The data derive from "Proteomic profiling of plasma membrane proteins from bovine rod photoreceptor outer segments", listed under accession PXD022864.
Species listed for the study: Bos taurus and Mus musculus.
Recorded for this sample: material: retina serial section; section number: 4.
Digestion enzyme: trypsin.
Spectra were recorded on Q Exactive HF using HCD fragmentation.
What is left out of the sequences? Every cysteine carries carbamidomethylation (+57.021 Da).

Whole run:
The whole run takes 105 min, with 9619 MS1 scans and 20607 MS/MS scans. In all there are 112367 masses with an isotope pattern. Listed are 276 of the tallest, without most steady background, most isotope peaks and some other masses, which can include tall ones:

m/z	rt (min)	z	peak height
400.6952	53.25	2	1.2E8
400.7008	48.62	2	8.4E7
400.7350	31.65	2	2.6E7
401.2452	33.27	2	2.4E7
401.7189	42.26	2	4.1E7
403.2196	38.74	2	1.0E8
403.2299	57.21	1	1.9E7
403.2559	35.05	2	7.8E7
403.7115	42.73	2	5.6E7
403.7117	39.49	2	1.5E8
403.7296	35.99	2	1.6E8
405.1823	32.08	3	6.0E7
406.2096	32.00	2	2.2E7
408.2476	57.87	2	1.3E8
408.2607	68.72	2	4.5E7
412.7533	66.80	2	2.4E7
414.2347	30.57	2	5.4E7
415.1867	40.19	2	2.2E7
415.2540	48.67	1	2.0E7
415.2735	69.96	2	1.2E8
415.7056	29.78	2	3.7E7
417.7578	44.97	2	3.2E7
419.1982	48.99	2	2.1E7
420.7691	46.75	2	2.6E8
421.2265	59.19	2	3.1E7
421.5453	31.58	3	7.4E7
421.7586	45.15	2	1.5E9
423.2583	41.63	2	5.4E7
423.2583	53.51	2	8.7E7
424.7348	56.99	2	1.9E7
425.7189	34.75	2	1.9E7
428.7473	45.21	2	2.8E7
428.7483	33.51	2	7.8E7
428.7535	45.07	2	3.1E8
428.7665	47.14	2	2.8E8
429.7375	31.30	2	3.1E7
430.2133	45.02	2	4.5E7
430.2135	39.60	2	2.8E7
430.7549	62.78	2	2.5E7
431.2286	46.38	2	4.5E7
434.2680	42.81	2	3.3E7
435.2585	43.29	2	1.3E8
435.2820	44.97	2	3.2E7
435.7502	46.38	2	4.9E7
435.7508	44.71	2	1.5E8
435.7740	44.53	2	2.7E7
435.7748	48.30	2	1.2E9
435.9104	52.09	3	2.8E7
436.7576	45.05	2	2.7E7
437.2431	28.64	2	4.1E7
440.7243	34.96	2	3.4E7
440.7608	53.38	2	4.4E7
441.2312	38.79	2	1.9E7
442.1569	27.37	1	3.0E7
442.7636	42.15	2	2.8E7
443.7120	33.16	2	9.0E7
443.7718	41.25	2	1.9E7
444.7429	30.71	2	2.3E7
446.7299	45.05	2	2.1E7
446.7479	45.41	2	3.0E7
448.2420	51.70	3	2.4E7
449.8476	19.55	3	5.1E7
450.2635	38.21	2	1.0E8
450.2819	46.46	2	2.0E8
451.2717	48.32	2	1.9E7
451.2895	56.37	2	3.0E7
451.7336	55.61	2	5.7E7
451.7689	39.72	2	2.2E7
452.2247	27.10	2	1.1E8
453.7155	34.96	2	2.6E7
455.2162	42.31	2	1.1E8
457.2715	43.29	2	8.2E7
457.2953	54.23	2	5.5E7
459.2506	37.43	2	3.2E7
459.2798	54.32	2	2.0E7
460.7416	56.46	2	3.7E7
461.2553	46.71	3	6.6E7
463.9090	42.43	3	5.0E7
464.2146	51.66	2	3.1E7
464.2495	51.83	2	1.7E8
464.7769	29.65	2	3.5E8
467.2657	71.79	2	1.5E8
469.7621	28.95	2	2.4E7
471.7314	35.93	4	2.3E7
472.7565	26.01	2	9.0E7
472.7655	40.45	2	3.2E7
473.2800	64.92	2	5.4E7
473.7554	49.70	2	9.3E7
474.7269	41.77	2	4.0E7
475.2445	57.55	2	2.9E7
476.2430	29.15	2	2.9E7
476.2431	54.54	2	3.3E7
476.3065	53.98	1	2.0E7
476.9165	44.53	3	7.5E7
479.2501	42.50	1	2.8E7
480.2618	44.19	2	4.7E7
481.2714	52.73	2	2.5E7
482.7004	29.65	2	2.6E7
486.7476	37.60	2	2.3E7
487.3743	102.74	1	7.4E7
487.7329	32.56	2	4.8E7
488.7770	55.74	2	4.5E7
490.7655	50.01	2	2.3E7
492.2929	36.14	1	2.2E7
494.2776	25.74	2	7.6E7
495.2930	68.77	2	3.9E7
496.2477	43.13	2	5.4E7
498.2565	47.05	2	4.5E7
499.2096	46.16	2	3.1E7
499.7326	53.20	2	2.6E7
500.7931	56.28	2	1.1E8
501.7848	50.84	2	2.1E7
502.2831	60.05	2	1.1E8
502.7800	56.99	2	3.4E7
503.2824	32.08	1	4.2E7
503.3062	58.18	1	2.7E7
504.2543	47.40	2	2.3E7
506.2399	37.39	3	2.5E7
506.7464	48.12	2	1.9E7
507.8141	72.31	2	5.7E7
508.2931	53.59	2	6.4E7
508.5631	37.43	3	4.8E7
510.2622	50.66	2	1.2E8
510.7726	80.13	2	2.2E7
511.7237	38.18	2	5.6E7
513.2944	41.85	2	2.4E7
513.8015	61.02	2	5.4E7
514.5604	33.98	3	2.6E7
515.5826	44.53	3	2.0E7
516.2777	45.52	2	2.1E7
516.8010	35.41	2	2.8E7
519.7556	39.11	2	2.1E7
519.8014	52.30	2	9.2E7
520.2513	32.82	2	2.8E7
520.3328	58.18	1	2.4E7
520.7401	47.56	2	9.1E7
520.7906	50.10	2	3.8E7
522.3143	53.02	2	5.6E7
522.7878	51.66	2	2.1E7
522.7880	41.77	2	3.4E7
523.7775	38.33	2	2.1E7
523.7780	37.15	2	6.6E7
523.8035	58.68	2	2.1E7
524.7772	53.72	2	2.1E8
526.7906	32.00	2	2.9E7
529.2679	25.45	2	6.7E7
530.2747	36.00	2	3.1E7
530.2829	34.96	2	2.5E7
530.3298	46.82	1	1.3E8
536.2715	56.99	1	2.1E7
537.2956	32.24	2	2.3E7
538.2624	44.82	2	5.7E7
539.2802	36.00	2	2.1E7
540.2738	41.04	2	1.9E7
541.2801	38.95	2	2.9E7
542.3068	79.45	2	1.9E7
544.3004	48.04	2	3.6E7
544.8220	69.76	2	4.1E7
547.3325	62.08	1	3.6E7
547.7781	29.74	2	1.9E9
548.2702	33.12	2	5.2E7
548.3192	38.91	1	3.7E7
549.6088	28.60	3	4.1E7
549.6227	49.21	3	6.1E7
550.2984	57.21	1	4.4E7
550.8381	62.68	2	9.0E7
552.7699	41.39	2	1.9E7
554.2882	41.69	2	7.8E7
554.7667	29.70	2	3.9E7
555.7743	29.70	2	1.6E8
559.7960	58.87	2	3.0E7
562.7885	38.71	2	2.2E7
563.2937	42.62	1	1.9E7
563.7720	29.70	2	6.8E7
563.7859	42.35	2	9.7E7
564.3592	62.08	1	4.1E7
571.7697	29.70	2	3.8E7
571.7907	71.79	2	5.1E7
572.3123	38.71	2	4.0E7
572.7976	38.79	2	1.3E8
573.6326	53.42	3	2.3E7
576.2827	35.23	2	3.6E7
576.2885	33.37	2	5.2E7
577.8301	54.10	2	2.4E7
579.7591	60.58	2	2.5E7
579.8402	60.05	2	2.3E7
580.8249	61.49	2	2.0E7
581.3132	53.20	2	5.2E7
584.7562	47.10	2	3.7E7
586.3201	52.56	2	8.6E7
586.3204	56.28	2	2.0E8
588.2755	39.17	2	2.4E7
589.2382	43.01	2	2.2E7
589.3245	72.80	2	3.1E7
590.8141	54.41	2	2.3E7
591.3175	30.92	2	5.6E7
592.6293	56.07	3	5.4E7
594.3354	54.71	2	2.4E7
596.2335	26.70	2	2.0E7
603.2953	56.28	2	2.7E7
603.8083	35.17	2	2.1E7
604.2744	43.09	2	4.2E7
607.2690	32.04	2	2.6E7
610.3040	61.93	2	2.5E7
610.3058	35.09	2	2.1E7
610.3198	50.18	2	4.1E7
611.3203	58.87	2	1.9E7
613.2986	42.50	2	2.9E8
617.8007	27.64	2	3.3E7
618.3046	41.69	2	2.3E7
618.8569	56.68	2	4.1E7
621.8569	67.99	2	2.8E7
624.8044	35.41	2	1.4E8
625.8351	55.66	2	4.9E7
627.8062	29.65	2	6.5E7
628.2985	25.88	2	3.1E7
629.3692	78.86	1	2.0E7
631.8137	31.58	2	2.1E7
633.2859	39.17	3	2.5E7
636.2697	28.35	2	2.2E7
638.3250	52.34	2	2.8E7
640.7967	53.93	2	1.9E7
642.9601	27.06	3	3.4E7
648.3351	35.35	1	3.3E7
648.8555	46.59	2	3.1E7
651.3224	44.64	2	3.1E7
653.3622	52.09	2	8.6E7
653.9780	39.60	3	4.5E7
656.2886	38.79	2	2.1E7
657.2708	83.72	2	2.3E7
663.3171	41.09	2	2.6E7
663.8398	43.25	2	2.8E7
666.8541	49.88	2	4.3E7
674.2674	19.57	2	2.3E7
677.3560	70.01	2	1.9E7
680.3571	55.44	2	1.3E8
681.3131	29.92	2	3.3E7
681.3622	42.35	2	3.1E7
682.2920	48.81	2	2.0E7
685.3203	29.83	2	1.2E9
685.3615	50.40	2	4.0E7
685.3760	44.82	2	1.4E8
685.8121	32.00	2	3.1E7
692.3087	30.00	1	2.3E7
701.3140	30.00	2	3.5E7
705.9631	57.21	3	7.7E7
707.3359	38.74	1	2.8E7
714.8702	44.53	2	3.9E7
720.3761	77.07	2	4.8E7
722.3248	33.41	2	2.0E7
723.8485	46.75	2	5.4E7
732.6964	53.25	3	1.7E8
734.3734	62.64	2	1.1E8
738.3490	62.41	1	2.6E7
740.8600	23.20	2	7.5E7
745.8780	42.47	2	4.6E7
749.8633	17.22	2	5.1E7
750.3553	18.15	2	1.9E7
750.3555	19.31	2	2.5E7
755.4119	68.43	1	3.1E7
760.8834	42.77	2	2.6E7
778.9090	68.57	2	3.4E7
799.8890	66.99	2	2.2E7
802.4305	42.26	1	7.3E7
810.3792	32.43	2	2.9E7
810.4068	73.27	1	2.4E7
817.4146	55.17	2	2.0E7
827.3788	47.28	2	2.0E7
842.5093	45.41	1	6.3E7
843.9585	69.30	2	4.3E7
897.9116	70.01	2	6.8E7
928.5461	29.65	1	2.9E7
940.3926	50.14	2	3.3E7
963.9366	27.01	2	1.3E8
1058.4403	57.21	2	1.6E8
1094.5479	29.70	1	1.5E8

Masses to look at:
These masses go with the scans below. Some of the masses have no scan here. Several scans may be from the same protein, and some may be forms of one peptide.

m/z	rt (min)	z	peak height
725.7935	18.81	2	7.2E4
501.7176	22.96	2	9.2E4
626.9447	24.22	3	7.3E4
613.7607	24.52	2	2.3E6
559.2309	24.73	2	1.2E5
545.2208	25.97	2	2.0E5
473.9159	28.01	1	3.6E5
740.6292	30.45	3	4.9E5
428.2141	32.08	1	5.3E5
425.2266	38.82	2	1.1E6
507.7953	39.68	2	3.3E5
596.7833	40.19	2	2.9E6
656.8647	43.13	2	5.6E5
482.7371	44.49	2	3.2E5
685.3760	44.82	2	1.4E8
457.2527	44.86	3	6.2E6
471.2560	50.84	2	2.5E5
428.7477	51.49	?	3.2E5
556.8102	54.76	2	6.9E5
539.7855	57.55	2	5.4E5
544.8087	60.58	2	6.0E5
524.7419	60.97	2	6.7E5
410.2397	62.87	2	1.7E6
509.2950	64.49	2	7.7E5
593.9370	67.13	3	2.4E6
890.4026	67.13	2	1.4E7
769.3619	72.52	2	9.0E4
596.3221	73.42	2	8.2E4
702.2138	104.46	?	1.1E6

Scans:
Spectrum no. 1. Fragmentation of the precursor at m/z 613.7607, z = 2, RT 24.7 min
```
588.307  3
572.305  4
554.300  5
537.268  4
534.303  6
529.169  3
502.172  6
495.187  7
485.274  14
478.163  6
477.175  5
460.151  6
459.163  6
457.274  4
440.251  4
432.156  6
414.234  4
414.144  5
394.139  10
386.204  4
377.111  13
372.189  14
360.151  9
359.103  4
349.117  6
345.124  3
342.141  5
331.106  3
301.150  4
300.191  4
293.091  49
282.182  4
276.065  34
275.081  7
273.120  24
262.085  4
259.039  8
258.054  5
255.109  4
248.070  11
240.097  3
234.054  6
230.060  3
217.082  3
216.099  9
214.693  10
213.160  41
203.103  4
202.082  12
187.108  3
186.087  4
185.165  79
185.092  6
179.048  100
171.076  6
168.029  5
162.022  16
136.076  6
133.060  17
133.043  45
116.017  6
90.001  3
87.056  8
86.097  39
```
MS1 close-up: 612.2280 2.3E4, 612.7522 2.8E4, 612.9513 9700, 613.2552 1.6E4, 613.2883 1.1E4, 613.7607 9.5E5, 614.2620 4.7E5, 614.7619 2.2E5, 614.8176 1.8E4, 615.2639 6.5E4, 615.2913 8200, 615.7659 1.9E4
Candidate: IVSNASCTTNC
Assignment confidence: very high
Protein: Glyceraldehyde-3-phosphate dehydrogenase (Gapdh, P16858) (or a close relative)
Marked peaks: 179.048 is y1 | 185.165 is a2 | 293.091 is y2 | 133.043 is C(cam) immonium | 213.160 is b2 | 86.097 is L/I immonium | 276.065 is y2-NH3 | 273.120 is int(SNA) | 372.189 is int(VSNA) | 485.274 is b5 | 377.111 is y3-NH3 | 202.082 is int(SN) | 248.070 is int(SC) | 394.139 is y3 | 216.099 is int(TN) | 360.151 is int(SNAS) | 87.056 is N immonium | 495.187 is y4 | 275.081 is y2-H2O | 478.163 is y4-NH3 | 349.117 is int(SCT) | 185.092 is int(TT-H2O) | 477.175 is y4-H2O | 255.109 is int(SNA-H2O) | 203.103 is int(TT) | 262.085 is int(CT) | 301.150 is int(VSN) | 300.191 is b3 | 414.234 is b4 | 457.274 is a5 | 282.182 is b3-H2O | 186.087 is int(NA) | 572.305 is b6 | 187.108 is int(VS) | 331.106 is int(SCT-H2O) | 230.060 is int(SC-H2O)

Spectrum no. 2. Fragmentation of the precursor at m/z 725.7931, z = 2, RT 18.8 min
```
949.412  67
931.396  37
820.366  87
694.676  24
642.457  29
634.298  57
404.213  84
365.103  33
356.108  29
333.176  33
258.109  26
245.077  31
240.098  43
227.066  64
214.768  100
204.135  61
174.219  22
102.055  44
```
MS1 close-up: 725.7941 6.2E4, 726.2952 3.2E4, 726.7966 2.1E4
Candidate: EDEQEGETEAEGK
Assignment confidence: very high
Protein: Sodium/potassium/calcium exchanger 1 (Slc24a1, Q91WD8)
Marked peaks: 820.366 is y8 | 404.213 is y4 | 949.412 is y9 | 227.066 is b2-H2O | 204.135 is y2 | 634.298 is y6 | 102.055 is a1 | 240.098 is int(EQ-H2O) | 931.396 is y9-H2O | 333.176 is y3 | 245.077 is b2 | 356.108 is b3-H2O | 258.109 is int(EQ)

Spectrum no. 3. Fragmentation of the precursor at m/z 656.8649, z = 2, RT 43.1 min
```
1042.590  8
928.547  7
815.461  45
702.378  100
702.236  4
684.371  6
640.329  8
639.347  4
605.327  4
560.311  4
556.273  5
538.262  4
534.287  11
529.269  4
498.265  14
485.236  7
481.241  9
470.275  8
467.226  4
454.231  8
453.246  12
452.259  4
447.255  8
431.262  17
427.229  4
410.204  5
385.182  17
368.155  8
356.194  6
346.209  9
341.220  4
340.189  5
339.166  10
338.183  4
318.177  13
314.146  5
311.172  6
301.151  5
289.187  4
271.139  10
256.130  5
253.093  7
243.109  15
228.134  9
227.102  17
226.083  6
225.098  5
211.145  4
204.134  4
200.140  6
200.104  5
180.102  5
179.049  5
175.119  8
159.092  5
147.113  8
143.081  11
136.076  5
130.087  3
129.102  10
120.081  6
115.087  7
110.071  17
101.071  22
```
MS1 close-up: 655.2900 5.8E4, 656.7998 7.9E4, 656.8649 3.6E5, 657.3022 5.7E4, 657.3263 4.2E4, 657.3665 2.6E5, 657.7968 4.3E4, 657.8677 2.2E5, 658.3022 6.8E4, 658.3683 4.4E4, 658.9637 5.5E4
Candidate: AAQNIIPASTGAAK
Assignment confidence: very high
Protein: Glyceraldehyde-3-phosphate dehydrogenase (Gapdh, P16858)
Marked peaks: 702.378 is y8 | 815.461 is y9 | 101.071 is Q immonium | 385.182 is b4 | 243.109 is int(QN) | 498.265 is b5 | 534.287 is y6 | 143.081 is b2 | 129.102 is y1-H2O | 271.139 is b3 | 481.241 is b5-NH3 | 228.134 is int(NI) | 346.209 is y4 | 470.275 is a5 | 147.113 is y1 | 368.155 is b4-NH3 | 1042.590 is y11 | 447.255 is y5 | 115.087 is a2 | 485.236 is int(PASTGA) | 928.547 is y10 | 356.194 is int(QNI) | 684.371 is y8-H2O | 200.140 is y2-H2O | 301.151 is int(TGAA) | 200.104 is int(AQ) | 256.130 is int(PAS) | 314.146 is int(AQN) | 289.187 is y3 | 211.145 is int(IP) | 427.229 is int(AQNI) | 341.220 is int(NII) | 605.327 is y7 | 130.087 is y1-NH3

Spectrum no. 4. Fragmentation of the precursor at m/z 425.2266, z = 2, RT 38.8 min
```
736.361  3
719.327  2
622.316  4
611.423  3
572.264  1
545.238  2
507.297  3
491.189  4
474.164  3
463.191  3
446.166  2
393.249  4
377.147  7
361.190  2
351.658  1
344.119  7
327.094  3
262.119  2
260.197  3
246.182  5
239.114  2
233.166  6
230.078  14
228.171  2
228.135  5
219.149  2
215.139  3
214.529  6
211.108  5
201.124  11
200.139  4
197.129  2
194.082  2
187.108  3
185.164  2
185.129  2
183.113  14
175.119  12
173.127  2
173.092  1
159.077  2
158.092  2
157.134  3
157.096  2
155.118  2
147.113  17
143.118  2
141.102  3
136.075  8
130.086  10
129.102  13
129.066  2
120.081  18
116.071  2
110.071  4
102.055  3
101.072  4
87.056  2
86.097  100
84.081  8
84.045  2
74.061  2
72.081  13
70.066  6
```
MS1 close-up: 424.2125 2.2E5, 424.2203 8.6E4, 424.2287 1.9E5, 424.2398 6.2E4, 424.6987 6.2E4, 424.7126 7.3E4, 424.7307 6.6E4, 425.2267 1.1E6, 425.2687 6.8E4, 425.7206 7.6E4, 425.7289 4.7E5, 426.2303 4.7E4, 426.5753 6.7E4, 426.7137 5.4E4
Candidate: LNDNFVK
Assignment confidence: very high
Protein: Glyceraldehyde-3-phosphate dehydrogenase (Gapdh, P16858) (or a close relative)
Marked peaks: 86.097 is L/I immonium | 120.081 is F immonium | 147.113 is y1 | 230.078 is int(ND) | 129.102 is y1-H2O | 72.081 is V immonium | 130.086 is y1-NH3 | 84.081 is K-NH3 immonium | 377.147 is int(DNF) | 344.119 is int(NDN) | 246.182 is y2 | 211.108 is b2-NH3 | 228.135 is b2 | 491.189 is int(NDNF) | 200.139 is a2 | 622.316 is y5 | 393.249 is y3 | 736.361 is y6 | 507.297 is y4 | 361.190 is int(NFV) | 87.056 is N immonium | 262.119 is int(NF) | 228.171 is y2-H2O | 719.327 is y6-NH3

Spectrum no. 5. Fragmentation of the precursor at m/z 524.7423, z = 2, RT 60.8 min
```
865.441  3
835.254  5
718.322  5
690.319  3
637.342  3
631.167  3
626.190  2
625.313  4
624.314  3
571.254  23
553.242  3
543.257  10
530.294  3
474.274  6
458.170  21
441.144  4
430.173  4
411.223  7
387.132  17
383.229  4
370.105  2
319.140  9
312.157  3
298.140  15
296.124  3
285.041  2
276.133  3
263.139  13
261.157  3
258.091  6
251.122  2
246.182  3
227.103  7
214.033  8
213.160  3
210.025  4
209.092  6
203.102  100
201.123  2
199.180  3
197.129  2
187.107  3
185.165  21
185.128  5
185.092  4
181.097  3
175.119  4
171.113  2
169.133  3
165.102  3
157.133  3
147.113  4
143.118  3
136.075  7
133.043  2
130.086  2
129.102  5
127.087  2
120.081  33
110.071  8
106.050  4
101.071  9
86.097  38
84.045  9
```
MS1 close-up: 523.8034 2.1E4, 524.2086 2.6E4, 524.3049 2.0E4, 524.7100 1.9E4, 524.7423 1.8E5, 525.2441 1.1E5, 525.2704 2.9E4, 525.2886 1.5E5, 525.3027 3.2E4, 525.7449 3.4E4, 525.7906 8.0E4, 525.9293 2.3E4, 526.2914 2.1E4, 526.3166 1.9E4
Candidate: CPEALFQPS
Assignment confidence: moderate
Could also be: CPEAIFQPS, very low
I/L variants: identical fragment masses.
Protein: Actin, cytoplasmic 2 (Actg1, P63260) (or a close relative)
Marked peaks (top candidate): 203.102 is y2 | 86.097 is L/I immonium | 120.081 is F immonium | 571.254 is b5 | 458.170 is b4 | 387.132 is b3 | 298.140 is int(PEA) | 543.257 is a5 | 101.071 is Q immonium | 84.045 is E-H2O immonium | 411.223 is int(PEAL) | 227.103 is int(PE) | 258.091 is b2 | 209.092 is int(PE-H2O) | 185.128 is int(AL) | 718.322 is b6 | 106.050 is y1 | 185.092 is y2-H2O | 430.173 is a4 | 276.133 is int(FQ) | 553.242 is b5-H2O | 157.133 is int(AL-CO) | 261.157 is int(LF) | 133.043 is a1

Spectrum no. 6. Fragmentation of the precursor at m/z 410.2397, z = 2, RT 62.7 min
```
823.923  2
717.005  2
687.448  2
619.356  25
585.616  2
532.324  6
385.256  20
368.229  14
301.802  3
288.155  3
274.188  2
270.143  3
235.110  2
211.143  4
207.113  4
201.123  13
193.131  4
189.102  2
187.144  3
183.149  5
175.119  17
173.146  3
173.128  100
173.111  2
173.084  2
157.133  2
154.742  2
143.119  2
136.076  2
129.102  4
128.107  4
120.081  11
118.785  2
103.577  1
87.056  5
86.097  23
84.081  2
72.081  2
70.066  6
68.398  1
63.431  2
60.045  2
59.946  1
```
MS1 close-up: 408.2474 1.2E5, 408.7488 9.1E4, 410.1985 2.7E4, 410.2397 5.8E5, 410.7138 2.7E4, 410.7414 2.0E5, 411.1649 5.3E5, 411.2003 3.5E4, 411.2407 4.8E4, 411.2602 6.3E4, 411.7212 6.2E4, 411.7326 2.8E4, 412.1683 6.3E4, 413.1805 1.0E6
Candidate: SISFLPR
Assignment confidence: moderate
Protein: UTP20 small subunit processome component (UTP20, E1BGE2, Bos taurus), if the peptide is right
Marked peaks: 173.128 is a2 | 619.356 is y5 | 86.097 is L/I immonium | 385.256 is y3 | 175.119 is y1 | 368.229 is y3-NH3 | 201.123 is b2 | 120.081 is F immonium | 532.324 is y4 | 70.066 is P immonium | 183.149 is int(LP-CO) | 211.143 is int(LP) | 270.143 is b3-H2O | 288.155 is b3 | 60.045 is a1

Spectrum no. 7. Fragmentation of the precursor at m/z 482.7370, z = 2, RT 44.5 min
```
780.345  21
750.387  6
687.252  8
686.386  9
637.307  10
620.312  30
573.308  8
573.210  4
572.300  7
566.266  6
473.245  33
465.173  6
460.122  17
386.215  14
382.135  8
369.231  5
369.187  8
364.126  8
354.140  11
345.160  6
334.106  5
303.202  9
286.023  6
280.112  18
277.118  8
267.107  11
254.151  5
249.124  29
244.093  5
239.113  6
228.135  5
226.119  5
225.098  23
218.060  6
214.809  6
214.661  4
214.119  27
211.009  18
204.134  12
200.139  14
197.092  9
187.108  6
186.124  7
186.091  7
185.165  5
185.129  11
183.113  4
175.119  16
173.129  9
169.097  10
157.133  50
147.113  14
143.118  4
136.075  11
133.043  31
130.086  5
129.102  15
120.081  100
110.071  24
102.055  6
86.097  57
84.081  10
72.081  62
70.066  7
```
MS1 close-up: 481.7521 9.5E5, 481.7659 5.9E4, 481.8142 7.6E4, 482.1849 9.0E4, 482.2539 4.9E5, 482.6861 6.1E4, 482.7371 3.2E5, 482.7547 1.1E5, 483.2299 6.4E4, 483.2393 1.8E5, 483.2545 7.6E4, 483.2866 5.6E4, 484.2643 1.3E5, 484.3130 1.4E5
Candidate: ALCFSPNR
Assignment confidence: very high
Protein: Small ribosomal subunit protein RACK1 (Rack1, P68040)
Marked peaks: 120.081 is F immonium | 86.097 is L/I immonium | 157.133 is a2 | 473.245 is y4 | 133.043 is C(cam) immonium | 620.312 is y5 | 780.345 is y6 | 175.119 is y1 | 386.215 is y3 | 185.129 is b2 | 369.187 is y3-NH3 | 70.066 is P immonium | 345.160 is b3

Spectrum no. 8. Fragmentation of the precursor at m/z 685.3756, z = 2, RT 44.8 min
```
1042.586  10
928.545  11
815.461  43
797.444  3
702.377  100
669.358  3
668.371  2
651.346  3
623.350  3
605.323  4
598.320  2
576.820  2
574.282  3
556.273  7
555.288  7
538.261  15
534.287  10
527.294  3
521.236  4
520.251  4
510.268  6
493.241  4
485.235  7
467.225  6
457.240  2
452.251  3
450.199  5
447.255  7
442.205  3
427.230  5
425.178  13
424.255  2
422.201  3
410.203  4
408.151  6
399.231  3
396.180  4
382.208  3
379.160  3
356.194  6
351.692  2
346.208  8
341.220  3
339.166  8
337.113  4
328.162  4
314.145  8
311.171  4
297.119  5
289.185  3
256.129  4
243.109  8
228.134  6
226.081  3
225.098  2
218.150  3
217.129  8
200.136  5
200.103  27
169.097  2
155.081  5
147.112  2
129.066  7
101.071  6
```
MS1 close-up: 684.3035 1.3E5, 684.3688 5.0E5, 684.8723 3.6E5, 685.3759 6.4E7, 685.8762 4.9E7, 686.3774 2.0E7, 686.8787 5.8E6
Against scan 3, this peptide measures about 57.02 Da heavier. The peaks in common include that scan's y4, y5, y6, y7, y8, y9, y10 and y11. Shifted by that mass: scan 3's b2 to 200.103 (b3 here), b3 to 328.162 (b4 here), b4 to 442.205 (b5 here), b5 to 555.288 (b6 here).
Candidate: GAAQNIIPASTGAAK
Assignment confidence: very high
Protein: Glyceraldehyde-3-phosphate dehydrogenase (Gapdh, P16858)
Marked peaks: 702.377 is y8 | 815.461 is y9 | 200.103 is b3 | 538.261 is b6-NH3 | 425.178 is b5-NH3 | 928.545 is y10 | 1042.586 is y11 | 534.287 is y6 | 314.145 is int(AQN) | 243.109 is int(QN) | 346.208 is y4 | 447.255 is y5 | 129.066 is b2 | 555.288 is b6 | 485.235 is int(PASTGA) | 356.194 is int(QNI) | 228.134 is int(NI) | 101.071 is a2 | 427.230 is int(AQNI) | 605.323 is y7 | 328.162 is b4 | 256.129 is int(PAS) | 442.205 is b5 | 797.444 is y9-H2O | 527.294 is a6 | 218.150 is y2 | 399.231 is y9-H2O++ | 289.185 is y3 | 341.220 is int(NII) | 651.346 is b7-NH3 | 169.097 is int(PA) | 147.112 is y1 | 351.692 is y8++ | 576.820 is y12-H2O++ | 668.371 is b7

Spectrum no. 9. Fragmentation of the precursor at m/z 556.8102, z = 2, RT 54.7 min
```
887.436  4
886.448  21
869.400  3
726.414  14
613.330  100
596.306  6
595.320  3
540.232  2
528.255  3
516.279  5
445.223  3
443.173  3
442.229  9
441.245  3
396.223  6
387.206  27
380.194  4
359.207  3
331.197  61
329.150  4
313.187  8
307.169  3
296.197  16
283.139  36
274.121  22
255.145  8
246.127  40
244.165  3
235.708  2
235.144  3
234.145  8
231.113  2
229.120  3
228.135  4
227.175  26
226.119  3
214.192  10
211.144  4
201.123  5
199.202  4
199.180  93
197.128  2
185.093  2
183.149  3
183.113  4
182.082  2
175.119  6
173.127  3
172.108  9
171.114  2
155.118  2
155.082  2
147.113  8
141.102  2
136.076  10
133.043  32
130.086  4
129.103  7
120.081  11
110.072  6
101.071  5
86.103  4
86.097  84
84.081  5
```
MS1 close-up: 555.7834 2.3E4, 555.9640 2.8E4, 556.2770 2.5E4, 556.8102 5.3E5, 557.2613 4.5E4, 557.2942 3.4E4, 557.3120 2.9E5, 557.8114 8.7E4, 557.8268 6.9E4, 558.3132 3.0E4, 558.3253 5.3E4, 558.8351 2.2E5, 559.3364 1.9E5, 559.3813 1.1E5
Candidate: LICLPGQPSK
Assignment confidence: very high
Protein: Protein PTHB1 (Bbs9, Q811G0)
Marked peaks: 613.330 is y6 | 199.180 is a2 | 86.097 is L/I immonium | 331.197 is y3 | 246.127 is int(IC-CO) | 283.139 is int(PGQ) | 133.043 is C(cam) immonium | 387.206 is b3 | 227.175 is b2 | 274.121 is int(IC) | 886.448 is y8 | 726.414 is y7 | 442.229 is y4-NH3 | 313.187 is y3-H2O | 147.113 is y1 | 234.145 is y2 | 129.103 is y1-H2O | 596.306 is y6-NH3 | 396.223 is int(LPGQ) | 516.279 is y5 | 84.081 is K-NH3 immonium | 101.071 is Q immonium | 380.194 is int(PGQP) | 130.086 is y1-NH3 | 211.144 is int(LP) | 595.320 is y6-H2O | 307.169 is y6++ | 183.149 is int(LP-CO) | 441.245 is y4-H2O | 226.119 is int(QP) | 185.093 is int(PS) | 155.082 is int(PG)

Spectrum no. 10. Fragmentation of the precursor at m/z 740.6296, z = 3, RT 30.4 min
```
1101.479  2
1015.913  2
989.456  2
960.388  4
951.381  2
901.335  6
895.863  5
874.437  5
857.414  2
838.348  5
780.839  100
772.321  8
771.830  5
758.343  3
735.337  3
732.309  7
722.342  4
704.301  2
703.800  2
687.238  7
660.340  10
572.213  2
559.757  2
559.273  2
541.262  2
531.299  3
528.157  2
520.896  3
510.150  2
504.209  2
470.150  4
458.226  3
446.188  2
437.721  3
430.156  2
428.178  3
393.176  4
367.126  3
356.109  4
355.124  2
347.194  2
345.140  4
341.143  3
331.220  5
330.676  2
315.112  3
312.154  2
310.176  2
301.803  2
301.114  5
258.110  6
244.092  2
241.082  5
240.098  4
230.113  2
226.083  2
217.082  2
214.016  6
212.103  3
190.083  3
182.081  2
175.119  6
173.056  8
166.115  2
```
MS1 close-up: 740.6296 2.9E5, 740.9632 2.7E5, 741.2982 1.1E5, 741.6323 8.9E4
Candidate: GDQEDDPGCQEDVDEAERR
Assignment confidence: very high
Protein: Sodium/potassium/calcium exchanger 1 (Slc24a1, Q91WD8)
Marked peaks: 780.839 is y13++ | 660.340 is y5 | 173.056 is b2 | 772.321 is y13-NH3++ | 732.309 is y12++ | 687.238 is int(PGCQED) | 258.110 is int(QE) | 175.119 is y1 | 838.348 is y14++ | 895.863 is y15++ | 771.830 is y13-H2O++ | 874.437 is y7 | 331.220 is y2 | 301.114 is b3 | 240.098 is int(QE-H2O) | 960.388 is y16++ | 758.343 is y6-NH3 | 437.721 is y7++ | 315.112 is int(PGC) | 531.299 is y4 | 166.115 is y2++ | 330.676 is y5++ | 1015.913 is y17-NH3++ | 559.757 is y9++ | 989.456 is y8 | 951.381 is y16-H2O++ | 1101.479 is y9-NH3 | 430.156 is b4 | 244.092 is int(DQ) | 704.301 is y11++ 13C | 528.157 is b5-NH3 | 230.113 is int(QE-CO) | 857.414 is y7-NH3 | 703.800 is y11++ | 572.213 is int(PGCQE)

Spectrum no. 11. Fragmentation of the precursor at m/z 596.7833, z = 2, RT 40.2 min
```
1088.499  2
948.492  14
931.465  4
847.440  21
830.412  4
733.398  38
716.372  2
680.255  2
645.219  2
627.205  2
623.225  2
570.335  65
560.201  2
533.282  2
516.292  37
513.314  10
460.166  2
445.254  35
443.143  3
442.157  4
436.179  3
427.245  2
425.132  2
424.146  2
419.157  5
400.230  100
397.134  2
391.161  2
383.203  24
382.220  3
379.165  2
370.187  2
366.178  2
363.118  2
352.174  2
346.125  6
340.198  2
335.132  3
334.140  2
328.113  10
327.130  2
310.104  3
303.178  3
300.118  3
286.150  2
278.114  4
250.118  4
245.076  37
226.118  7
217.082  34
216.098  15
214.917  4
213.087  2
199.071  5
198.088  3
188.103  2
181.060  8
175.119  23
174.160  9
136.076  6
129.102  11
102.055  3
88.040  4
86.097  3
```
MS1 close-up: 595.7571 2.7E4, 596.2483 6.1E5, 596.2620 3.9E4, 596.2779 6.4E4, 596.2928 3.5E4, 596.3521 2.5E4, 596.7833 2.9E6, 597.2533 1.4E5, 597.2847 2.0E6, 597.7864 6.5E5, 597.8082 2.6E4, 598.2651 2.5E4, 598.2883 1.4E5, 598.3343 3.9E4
Candidate: DETNYGIPQR
Assignment confidence: very high
Protein: Small ribosomal subunit protein RACK1 (Rack1, P68040)
Marked peaks: 400.230 is y3 | 570.335 is y5 | 733.398 is y6 | 245.076 is b2 | 217.082 is a2 | 383.203 is y3-NH3 | 175.119 is y1 | 847.440 is y7 | 216.098 is int(TN) | 948.492 is y8 | 328.113 is b3-H2O | 513.314 is y4 | 226.118 is int(PQ) | 136.076 is Y immonium | 346.125 is b3 | 830.412 is y7-NH3 | 250.118 is int(NY-CO) | 442.157 is b4-H2O | 931.465 is y8-NH3 | 88.040 is a1 | 278.114 is int(NY) | 303.178 is y2 | 335.132 is int(NYG) | 382.220 is y3-H2O | 86.097 is L/I immonium | 102.055 is E immonium | 436.179 is int(TNYG) | 443.143 is b4-NH3 | 198.088 is int(TN-H2O) | 286.150 is y2-NH3 | 188.103 is int(TN-CO) | 623.225 is b5 | 460.166 is b4 | 680.255 is b6 | 716.372 is y6-NH3

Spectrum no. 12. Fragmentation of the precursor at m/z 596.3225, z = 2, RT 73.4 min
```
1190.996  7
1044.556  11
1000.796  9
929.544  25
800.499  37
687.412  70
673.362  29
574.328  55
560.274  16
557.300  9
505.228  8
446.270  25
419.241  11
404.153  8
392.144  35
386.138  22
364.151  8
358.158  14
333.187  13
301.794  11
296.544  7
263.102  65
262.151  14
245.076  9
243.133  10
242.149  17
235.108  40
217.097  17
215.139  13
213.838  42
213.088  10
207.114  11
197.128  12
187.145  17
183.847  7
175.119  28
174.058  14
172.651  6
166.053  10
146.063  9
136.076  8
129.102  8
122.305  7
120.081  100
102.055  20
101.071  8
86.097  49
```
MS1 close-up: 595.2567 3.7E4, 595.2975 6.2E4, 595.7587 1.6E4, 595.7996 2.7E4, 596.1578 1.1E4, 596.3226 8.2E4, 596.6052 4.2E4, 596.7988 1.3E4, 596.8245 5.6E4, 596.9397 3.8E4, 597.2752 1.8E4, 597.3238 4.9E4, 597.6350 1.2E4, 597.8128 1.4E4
Candidate: FDELLQLASR
Assignment confidence: very high
Protein: 4'-phosphopantetheine phosphatase (Pank4, Q80YV4)
Marked peaks: 120.081 is F immonium | 687.412 is y6 | 263.102 is b2 | 574.328 is y5 | 86.097 is L/I immonium | 235.108 is a2 | 800.499 is y7 | 392.144 is b3 | 175.119 is y1 | 929.544 is y8 | 446.270 is y4 | 102.055 is E immonium | 242.149 is int(LQ) | 262.151 is y2 | 358.158 is int(DEL) | 215.139 is int(EL-CO) | 333.187 is y3 | 1044.556 is y9 | 243.133 is int(EL) | 245.076 is int(DE) | 557.300 is y5-NH3 | 505.228 is b4 | 364.151 is a3 | 101.071 is Q immonium

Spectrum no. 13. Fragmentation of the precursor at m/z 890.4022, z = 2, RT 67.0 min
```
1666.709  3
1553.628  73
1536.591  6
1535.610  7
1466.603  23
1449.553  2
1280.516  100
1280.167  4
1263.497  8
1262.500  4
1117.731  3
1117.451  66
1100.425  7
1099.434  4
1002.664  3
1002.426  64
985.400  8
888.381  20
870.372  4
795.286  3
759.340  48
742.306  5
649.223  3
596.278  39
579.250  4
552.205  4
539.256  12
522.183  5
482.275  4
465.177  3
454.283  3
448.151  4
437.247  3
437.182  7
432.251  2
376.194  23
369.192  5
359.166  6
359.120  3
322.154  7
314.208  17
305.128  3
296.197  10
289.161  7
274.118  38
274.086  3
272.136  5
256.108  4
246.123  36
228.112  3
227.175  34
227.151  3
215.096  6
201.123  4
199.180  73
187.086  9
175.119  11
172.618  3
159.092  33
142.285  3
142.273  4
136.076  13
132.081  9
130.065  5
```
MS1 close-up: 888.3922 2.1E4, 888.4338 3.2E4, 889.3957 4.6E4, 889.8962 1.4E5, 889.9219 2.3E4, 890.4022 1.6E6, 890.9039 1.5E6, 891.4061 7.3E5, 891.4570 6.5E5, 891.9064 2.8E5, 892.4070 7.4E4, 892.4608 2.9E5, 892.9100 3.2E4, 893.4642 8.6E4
Candidate: LISWYDNEYGYSNR
Assignment confidence: very high
Protein: Glyceraldehyde-3-phosphate dehydrogenase (Gapdh, P16858) (or a close relative)
Marked peaks: 1280.516 is y10 | 1553.628 is y12 | 199.180 is a2 | 1117.451 is y9 | 1002.426 is y8 | 759.340 is y6 | 596.278 is y5 | 274.118 is int(SW) | 246.123 is int(SW-CO) | 227.175 is b2 | 159.092 is W immonium | 376.194 is y3 | 1466.603 is y11 | 888.381 is y7 | 314.208 is b3 | 136.076 is Y immonium | 539.256 is y4 | 175.119 is y1 | 296.197 is b3-H2O | 1263.497 is y10-NH3 | 985.400 is y8-NH3 | 1100.425 is y9-NH3 | 289.161 is y2 | 437.182 is int(SWY) | 1535.610 is y12-H2O | 1536.591 is y12-NH3 | 359.166 is y3-NH3 | 272.136 is y2-NH3 | 522.183 is int(YDNE) | 201.123 is int(IS) | 870.372 is y7-H2O | 1262.500 is y10-H2O | 1099.434 is y9-H2O | 256.108 is int(SW-H2O) | 579.250 is y5-NH3 | 482.275 is b4-H2O | 552.205 is int(SWYD) | 359.120 is int(DNE) | 465.177 is int(WYD) | 1666.709 is y13

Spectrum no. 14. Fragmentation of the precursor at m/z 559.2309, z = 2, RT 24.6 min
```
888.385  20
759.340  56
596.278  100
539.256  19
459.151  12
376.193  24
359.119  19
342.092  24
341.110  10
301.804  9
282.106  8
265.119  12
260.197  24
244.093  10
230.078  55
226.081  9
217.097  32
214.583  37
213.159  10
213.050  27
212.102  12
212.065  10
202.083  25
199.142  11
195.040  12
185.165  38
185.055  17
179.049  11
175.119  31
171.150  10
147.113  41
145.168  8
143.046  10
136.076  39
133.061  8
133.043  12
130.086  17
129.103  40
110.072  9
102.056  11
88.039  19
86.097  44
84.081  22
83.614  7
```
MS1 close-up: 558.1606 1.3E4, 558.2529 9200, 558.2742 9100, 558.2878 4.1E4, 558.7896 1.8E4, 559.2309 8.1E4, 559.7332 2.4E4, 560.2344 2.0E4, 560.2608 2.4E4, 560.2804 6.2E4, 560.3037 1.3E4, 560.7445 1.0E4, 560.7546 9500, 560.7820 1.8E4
Relative to scan 13, the neutral mass is about 662.34 Da lighter. Shared peaks include scan 13's y1, y3, y4, y5, y6 and y7.
Candidate: DNEYGYSNR
Assignment confidence: very high
Protein: Glyceraldehyde-3-phosphate dehydrogenase (Gapdh, P16858) (or a close relative)
Marked peaks: 596.278 is y5 | 759.340 is y6 | 230.078 is b2 | 136.076 is Y immonium | 175.119 is y1 | 213.050 is b2-NH3 | 202.083 is a2 | 342.092 is b3-NH3 | 376.193 is y3 | 888.385 is y7 | 88.039 is a1 | 539.256 is y4 | 359.119 is b3 | 102.056 is E immonium | 341.110 is b3-H2O | 212.065 is b2-H2O | 244.093 is int(NE) | 226.081 is int(NE-H2O)

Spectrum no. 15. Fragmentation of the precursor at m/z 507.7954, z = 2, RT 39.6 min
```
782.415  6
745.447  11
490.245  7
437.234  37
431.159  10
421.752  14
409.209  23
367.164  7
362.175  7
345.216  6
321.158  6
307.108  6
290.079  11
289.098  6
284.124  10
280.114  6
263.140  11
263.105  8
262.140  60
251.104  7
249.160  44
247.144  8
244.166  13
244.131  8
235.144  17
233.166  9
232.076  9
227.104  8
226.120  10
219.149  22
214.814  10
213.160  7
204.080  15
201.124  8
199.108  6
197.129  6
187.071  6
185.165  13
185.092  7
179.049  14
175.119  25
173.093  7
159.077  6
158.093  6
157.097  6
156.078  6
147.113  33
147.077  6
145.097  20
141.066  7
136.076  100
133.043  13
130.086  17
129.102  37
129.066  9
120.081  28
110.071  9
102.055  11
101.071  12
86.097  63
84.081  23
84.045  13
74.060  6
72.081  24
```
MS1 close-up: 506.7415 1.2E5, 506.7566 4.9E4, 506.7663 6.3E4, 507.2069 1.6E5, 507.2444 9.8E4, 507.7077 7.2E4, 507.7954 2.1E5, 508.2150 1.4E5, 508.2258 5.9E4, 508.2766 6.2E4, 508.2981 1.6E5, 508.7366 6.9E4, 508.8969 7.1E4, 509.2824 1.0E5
Candidate: TAPSTLVTPK
Assignment confidence: moderate
Protein: Sodium/potassium/calcium exchanger 1 (Slc24a1, Q91WD8), if the peptide is right
Marked peaks: 86.097 is L/I immonium | 129.102 is y1-H2O | 147.113 is y1 | 72.081 is V immonium | 84.081 is K-NH3 immonium | 145.097 is a2 | 130.086 is y1-NH3 | 421.752 is y8++ | 244.166 is y2 | 745.447 is y7 | 173.093 is b2 | 74.060 is a1 | 345.216 is y3

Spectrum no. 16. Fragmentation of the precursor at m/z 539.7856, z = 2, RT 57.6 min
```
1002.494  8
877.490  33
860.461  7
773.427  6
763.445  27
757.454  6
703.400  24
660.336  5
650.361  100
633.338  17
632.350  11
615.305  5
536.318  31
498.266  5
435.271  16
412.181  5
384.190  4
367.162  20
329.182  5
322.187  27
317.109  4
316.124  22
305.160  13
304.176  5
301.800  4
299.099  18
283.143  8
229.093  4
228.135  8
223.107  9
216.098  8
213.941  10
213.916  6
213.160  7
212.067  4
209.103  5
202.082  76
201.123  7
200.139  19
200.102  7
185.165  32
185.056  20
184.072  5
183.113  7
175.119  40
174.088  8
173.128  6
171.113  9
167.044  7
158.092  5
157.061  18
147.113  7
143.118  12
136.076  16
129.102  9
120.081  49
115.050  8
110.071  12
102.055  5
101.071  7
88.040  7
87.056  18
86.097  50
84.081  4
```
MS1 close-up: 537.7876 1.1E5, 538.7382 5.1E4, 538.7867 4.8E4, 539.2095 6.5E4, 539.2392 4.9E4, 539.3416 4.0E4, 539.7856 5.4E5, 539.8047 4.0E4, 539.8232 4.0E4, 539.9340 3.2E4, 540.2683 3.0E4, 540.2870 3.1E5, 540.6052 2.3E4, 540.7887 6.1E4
Candidate: SNNINTLFR
Assignment confidence: very high
Protein: BBSome complex member BBS2 (Bbs2, Q9CWF6)
Marked peaks: 650.361 is y5 | 202.082 is b2 | 86.097 is L/I immonium | 120.081 is F immonium | 175.119 is y1 | 877.490 is y7 | 536.318 is y4 | 763.445 is y6 | 322.187 is y2 | 316.124 is b3 | 185.056 is b2-NH3 | 200.139 is int(NI-CO) | 87.056 is N immonium | 299.099 is b3-NH3 | 633.338 is y5-NH3 | 435.271 is y3 | 305.160 is y2-NH3 | 632.350 is y5-H2O | 228.135 is int(NI) | 174.088 is a2 | 216.098 is int(NT) | 860.461 is y7-NH3 | 184.072 is b2-H2O | 304.176 is y2-H2O | 158.092 is y1-NH3 | 329.182 is int(INT) | 412.181 is b4-NH3 | 229.093 is int(NN)

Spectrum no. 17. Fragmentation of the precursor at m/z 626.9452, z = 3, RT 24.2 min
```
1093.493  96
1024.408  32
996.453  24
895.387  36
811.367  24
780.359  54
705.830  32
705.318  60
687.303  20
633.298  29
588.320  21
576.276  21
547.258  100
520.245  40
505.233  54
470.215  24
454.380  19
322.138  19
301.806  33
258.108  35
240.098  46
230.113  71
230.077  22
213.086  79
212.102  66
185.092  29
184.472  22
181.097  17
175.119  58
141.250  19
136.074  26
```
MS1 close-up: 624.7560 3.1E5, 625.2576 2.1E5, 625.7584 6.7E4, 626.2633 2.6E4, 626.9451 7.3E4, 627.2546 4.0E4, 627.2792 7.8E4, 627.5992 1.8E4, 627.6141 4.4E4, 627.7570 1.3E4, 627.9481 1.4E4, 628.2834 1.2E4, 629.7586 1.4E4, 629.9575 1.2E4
Candidate: QEPDSAGTPGPHEASQDR
Assignment confidence: high
Protein: Zinc finger protein castor homolog 1 (Casz1, Q9CWL2)
Marked peaks: 547.258 is y10++ | 1093.493 is y10 | 213.086 is int(PD) | 230.113 is a2 | 705.318 is y6 | 175.119 is y1 | 505.233 is y4 | 240.098 is b2-H2O | 258.108 is b2 | 185.092 is int(PD-CO) | 811.367 is y16++ | 996.453 is y9 | 470.215 is y8++ | 576.276 is y5 | 687.303 is y6-H2O

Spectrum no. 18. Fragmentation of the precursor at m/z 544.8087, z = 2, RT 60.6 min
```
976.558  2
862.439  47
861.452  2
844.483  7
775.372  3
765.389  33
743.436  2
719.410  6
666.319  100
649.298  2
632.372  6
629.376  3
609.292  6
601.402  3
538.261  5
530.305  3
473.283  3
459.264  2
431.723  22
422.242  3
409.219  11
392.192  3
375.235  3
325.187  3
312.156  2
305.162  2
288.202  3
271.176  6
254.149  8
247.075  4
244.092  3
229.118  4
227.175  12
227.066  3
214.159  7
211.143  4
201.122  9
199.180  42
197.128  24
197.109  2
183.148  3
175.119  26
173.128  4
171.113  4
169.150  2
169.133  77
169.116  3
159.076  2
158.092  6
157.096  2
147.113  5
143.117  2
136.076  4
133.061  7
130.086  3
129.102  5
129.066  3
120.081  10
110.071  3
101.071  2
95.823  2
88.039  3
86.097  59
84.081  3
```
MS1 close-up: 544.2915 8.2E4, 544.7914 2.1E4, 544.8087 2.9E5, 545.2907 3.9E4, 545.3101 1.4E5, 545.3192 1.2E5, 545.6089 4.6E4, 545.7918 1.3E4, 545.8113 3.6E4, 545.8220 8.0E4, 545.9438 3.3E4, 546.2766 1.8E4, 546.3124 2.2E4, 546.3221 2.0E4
Candidate: ILPVGAESFR
Assignment confidence: very high
Protein: Gamma-enolase (Eno2, P17183)
Marked peaks: 666.319 is y6 | 169.133 is int(PV-CO) | 86.097 is L/I immonium | 862.439 is y8 | 199.180 is a2 | 765.389 is y7 | 175.119 is y1 | 197.128 is int(PV) | 431.723 is y8++ | 227.175 is b2 | 409.219 is y3 | 120.081 is F immonium | 254.149 is int(PVG) | 158.092 is y1-NH3 | 609.292 is y5 | 538.261 is y4 | 129.102 is int(VG-CO) | 211.143 is int(LP) | 325.187 is int(PVGA) | 392.192 is y3-NH3 | 183.148 is int(LP-CO) | 129.066 is int(GA) | 649.298 is y6-NH3 | 305.162 is y2-NH3 | 101.071 is int(GA-CO) | 157.096 is int(VG)

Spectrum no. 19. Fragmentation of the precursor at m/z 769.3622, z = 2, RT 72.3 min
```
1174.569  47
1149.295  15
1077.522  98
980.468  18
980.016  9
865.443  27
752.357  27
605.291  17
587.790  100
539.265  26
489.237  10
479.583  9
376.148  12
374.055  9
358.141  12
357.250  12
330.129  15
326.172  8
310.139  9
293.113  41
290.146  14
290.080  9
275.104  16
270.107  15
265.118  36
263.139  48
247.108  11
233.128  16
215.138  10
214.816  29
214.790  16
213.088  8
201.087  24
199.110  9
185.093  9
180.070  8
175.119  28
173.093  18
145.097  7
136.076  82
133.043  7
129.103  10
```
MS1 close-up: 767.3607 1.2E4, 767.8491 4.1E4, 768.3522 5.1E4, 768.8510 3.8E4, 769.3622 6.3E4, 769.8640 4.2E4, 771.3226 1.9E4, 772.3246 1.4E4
Candidate: AEYPPDLFSVEDR
Assignment confidence: very high
Protein: Sodium/potassium/calcium exchanger 1 (Slc24a1, Q91WD8)
Marked peaks: 587.790 is y10++ | 1077.522 is y9 | 136.076 is Y immonium | 1174.569 is y10 | 293.113 is int(EY) | 265.118 is int(EY-CO) | 175.119 is y1 | 752.357 is y6 | 865.443 is y7 | 539.265 is y9++ | 201.087 is b2 | 173.093 is a2 | 980.468 is y8 | 605.291 is y5 | 275.104 is int(EY-H2O) | 290.146 is y2 | 310.139 is int(PPD) | 185.093 is int(PD-CO) | 213.088 is int(PD) | 326.172 is int(PDL)

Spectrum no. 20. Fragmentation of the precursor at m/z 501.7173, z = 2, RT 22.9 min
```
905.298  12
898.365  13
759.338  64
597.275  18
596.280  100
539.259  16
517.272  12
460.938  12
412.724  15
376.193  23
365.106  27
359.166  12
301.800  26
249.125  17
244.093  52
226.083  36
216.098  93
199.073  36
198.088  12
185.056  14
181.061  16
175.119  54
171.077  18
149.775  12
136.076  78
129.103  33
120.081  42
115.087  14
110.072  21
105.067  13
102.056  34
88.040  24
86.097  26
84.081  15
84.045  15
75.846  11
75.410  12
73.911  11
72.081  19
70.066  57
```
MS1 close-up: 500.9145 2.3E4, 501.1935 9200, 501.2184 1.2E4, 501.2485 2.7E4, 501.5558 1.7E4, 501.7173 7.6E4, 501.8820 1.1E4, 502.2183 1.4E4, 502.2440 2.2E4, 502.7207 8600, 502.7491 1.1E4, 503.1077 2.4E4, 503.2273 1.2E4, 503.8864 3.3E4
Compared with scan 14, the neutral mass is about 115.03 Da lighter. The peaks in common include scan 14's y1, y3, y4, y5 and y6. Moved by the same mass: that scan's b3 to 244.093 (b2 here).
Candidate: NEYGYSNR
Assignment confidence: very high
Protein: Glyceraldehyde-3-phosphate dehydrogenase (Gapdh, P16858) (or a close relative)
Marked peaks: 596.280 is y5 | 216.098 is a2 | 136.076 is Y immonium | 759.338 is y6 | 175.119 is y1 | 244.093 is b2 | 226.083 is b2-H2O | 102.056 is E immonium | 376.193 is y3 | 539.259 is y4 | 84.045 is E-H2O immonium | 359.166 is y3-NH3

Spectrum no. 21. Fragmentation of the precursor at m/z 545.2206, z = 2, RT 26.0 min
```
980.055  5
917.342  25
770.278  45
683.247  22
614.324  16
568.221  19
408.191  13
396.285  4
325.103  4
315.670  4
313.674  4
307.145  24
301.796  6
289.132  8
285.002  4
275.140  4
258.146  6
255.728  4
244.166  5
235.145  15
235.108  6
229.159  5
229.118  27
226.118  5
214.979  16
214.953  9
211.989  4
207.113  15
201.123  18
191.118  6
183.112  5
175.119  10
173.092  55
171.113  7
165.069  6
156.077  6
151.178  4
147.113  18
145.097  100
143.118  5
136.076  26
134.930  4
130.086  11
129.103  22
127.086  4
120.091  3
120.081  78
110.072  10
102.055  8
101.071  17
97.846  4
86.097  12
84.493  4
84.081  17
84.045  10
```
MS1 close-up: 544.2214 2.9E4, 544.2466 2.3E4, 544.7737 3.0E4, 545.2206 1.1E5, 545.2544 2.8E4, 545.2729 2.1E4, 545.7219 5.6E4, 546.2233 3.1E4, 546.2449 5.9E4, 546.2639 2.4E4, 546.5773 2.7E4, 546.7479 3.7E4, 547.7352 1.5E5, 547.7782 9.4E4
Candidate: TAFSDCTCK
Assignment confidence: very high
Protein: ADP-ribosylation factor-related protein 1 (Arfrp1, Q8BXL7)
Marked peaks: 145.097 is a2 | 120.081 is F immonium | 173.092 is b2 | 770.278 is y6 | 917.342 is y7 | 307.145 is y2 | 129.103 is y1-H2O | 683.247 is y5 | 568.221 is y4 | 147.113 is y1 | 84.081 is K-NH3 immonium | 207.113 is int(FS-CO) | 408.191 is y3 | 130.086 is y1-NH3 | 289.132 is y2-H2O | 235.108 is int(FS)

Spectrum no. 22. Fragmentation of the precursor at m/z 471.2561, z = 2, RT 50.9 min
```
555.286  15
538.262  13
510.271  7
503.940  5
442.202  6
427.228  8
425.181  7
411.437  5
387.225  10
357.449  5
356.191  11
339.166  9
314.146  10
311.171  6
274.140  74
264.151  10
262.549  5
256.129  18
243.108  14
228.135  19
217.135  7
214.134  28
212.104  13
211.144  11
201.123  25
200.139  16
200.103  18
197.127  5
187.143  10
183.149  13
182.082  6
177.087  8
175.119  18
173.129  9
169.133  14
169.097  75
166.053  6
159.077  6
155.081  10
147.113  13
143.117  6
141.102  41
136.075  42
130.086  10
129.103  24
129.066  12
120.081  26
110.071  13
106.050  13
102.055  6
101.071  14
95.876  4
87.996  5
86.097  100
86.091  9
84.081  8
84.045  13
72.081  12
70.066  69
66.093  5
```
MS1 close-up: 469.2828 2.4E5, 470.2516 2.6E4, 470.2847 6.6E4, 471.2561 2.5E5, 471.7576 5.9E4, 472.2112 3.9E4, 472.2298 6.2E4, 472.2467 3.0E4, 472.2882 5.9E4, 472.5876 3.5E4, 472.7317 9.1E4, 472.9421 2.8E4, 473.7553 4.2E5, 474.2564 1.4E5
Against scan 8, this peptide measures about 428.24 Da lighter. Shared peaks include scan 8's b2, b3, b5 and b6. Moved by the same mass: that scan's y6 to 106.050 (y1 here), y7 to 177.087 (y2 here), y8 to 274.140 (y3 here), y9 to 387.225 (y4 here).
Candidate: GAAQNIIPAS
Assignment confidence: very high
Protein: Glyceraldehyde-3-phosphate dehydrogenase (Gapdh, P16858)
Marked peaks: 86.097 is L/I immonium | 274.140 is y3 | 70.066 is P immonium | 200.103 is b3 | 256.129 is y3-H2O | 555.286 is b6 | 101.071 is a2 | 84.045 is Q-NH3 immonium | 106.050 is y1 | 538.262 is b6-NH3 | 129.066 is b2 | 356.191 is int(QNI) | 387.225 is y4 | 314.146 is int(AQN) | 177.087 is y2 | 427.228 is int(AQNI) | 425.181 is b5-NH3 | 159.077 is y2-H2O | 442.202 is b5

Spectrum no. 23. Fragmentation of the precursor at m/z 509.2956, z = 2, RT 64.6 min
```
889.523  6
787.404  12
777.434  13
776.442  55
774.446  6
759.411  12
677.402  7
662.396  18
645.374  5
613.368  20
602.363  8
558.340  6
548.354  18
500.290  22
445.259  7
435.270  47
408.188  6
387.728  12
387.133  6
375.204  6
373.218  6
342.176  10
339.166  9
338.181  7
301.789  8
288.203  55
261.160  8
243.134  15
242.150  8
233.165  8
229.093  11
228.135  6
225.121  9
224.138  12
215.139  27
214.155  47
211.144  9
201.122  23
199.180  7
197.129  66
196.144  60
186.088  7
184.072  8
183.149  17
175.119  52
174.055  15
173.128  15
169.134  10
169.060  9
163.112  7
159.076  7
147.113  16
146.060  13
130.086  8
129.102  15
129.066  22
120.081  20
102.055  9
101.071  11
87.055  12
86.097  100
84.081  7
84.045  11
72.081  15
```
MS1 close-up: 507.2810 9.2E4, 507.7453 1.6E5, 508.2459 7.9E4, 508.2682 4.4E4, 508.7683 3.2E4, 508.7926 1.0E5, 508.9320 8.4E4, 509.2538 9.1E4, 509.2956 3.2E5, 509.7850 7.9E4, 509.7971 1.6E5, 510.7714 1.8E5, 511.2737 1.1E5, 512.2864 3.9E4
Candidate: QINNIFLR
Assignment confidence: very high
Protein: Serine/threonine-protein phosphatase 2A 56 kDa regulatory subunit epsilon isoform (Ppp2r5e, Q61151) (or a close relative)
Marked peaks: 86.097 is L/I immonium | 776.442 is y6 | 288.203 is y2 | 175.119 is y1 | 214.155 is a2 | 435.270 is y3 | 500.290 is prec-H2O++ | 120.081 is F immonium | 662.396 is y5 | 548.354 is y4 | 87.055 is N immonium | 224.138 is b2-H2O | 759.411 is y6-NH3 | 229.093 is int(NN) | 101.071 is a1 | 84.045 is Q-NH3 immonium | 342.176 is int(INN) | 339.166 is b3-NH3 | 225.121 is b2-NH3 | 233.165 is int(IF-CO) | 242.150 is b2 | 261.160 is int(IF) | 338.181 is b3-H2O | 445.259 is y7++ | 228.135 is int(IN) | 375.204 is int(NIF) | 889.523 is y7 | 645.374 is y5-NH3

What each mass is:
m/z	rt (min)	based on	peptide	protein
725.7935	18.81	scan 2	EDEQEGETEAEGK	Slc24a1
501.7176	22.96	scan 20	NEYGYSNR	Gapdh (or a close relative)
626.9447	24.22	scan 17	QEPDSAGTPGPHEASQDR	Casz1
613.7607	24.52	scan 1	IVSNASCTTNC	Gapdh (or a close relative)
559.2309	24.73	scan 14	DNEYGYSNR	Gapdh (or a close relative)
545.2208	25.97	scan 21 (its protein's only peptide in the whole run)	TAFSDCTCK	Arfrp1 (rests on one peptide)
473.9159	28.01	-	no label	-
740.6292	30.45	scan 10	GDQEDDPGCQEDVDEAERR	Slc24a1
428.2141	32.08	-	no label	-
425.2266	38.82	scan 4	LNDNFVK	Gapdh (or a close relative)
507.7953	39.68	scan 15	TAPSTLVTPK (uncertain)	Slc24a1, if the peptide is right
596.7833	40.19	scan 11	DETNYGIPQR	Rack1
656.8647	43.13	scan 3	AAQNIIPASTGAAK	Gapdh
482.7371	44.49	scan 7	ALCFSPNR	Rack1
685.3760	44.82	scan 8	GAAQNIIPASTGAAK	Gapdh
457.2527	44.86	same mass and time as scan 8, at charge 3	GAAQNIIPASTGAAK	Gapdh
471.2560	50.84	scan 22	GAAQNIIPAS	Gapdh
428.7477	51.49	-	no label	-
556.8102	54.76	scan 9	LICLPGQPSK	Bbs9
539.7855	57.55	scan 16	SNNINTLFR	Bbs2
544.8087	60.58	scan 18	ILPVGAESFR	Eno2
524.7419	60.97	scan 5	CPEALFQPS (I or L uncertain)	Actg1 (or a close relative)
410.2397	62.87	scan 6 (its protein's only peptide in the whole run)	SISFLPR (uncertain)	UTP20, if the peptide is right (rests on one peptide)
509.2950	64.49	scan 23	QINNIFLR	Ppp2r5e (or a close relative)
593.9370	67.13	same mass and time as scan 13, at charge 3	LISWYDNEYGYSNR	Gapdh (or a close relative)
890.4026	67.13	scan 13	LISWYDNEYGYSNR	Gapdh (or a close relative)
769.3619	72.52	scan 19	AEYPPDLFSVEDR	Slc24a1
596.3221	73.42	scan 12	FDELLQLASR	Pank4
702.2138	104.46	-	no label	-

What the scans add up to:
- Scans 1, 3, 4, 8, 13, 14, 20 and 22: 8 peptides of Glyceraldehyde-3-phosphate dehydrogenase (Gapdh, P16858). These scans cover residues 144-154, 199-213 and 301-321 of its 333 residues. 5 of the peptides could also come from a close relative.
- Scans 2, 10 and 19: 3 peptides of Sodium/potassium/calcium exchanger 1 (Slc24a1, Q91WD8). These scans cover residues 405-417, 701-719 and 774-786 of its 1130 residues. Scan 15 may belong here too.
- Scans 7 and 11: 2 peptides of Small ribosomal subunit protein RACK1 (Rack1, P68040). These scans cover residues 48-57 and 238-245 of its 317 residues.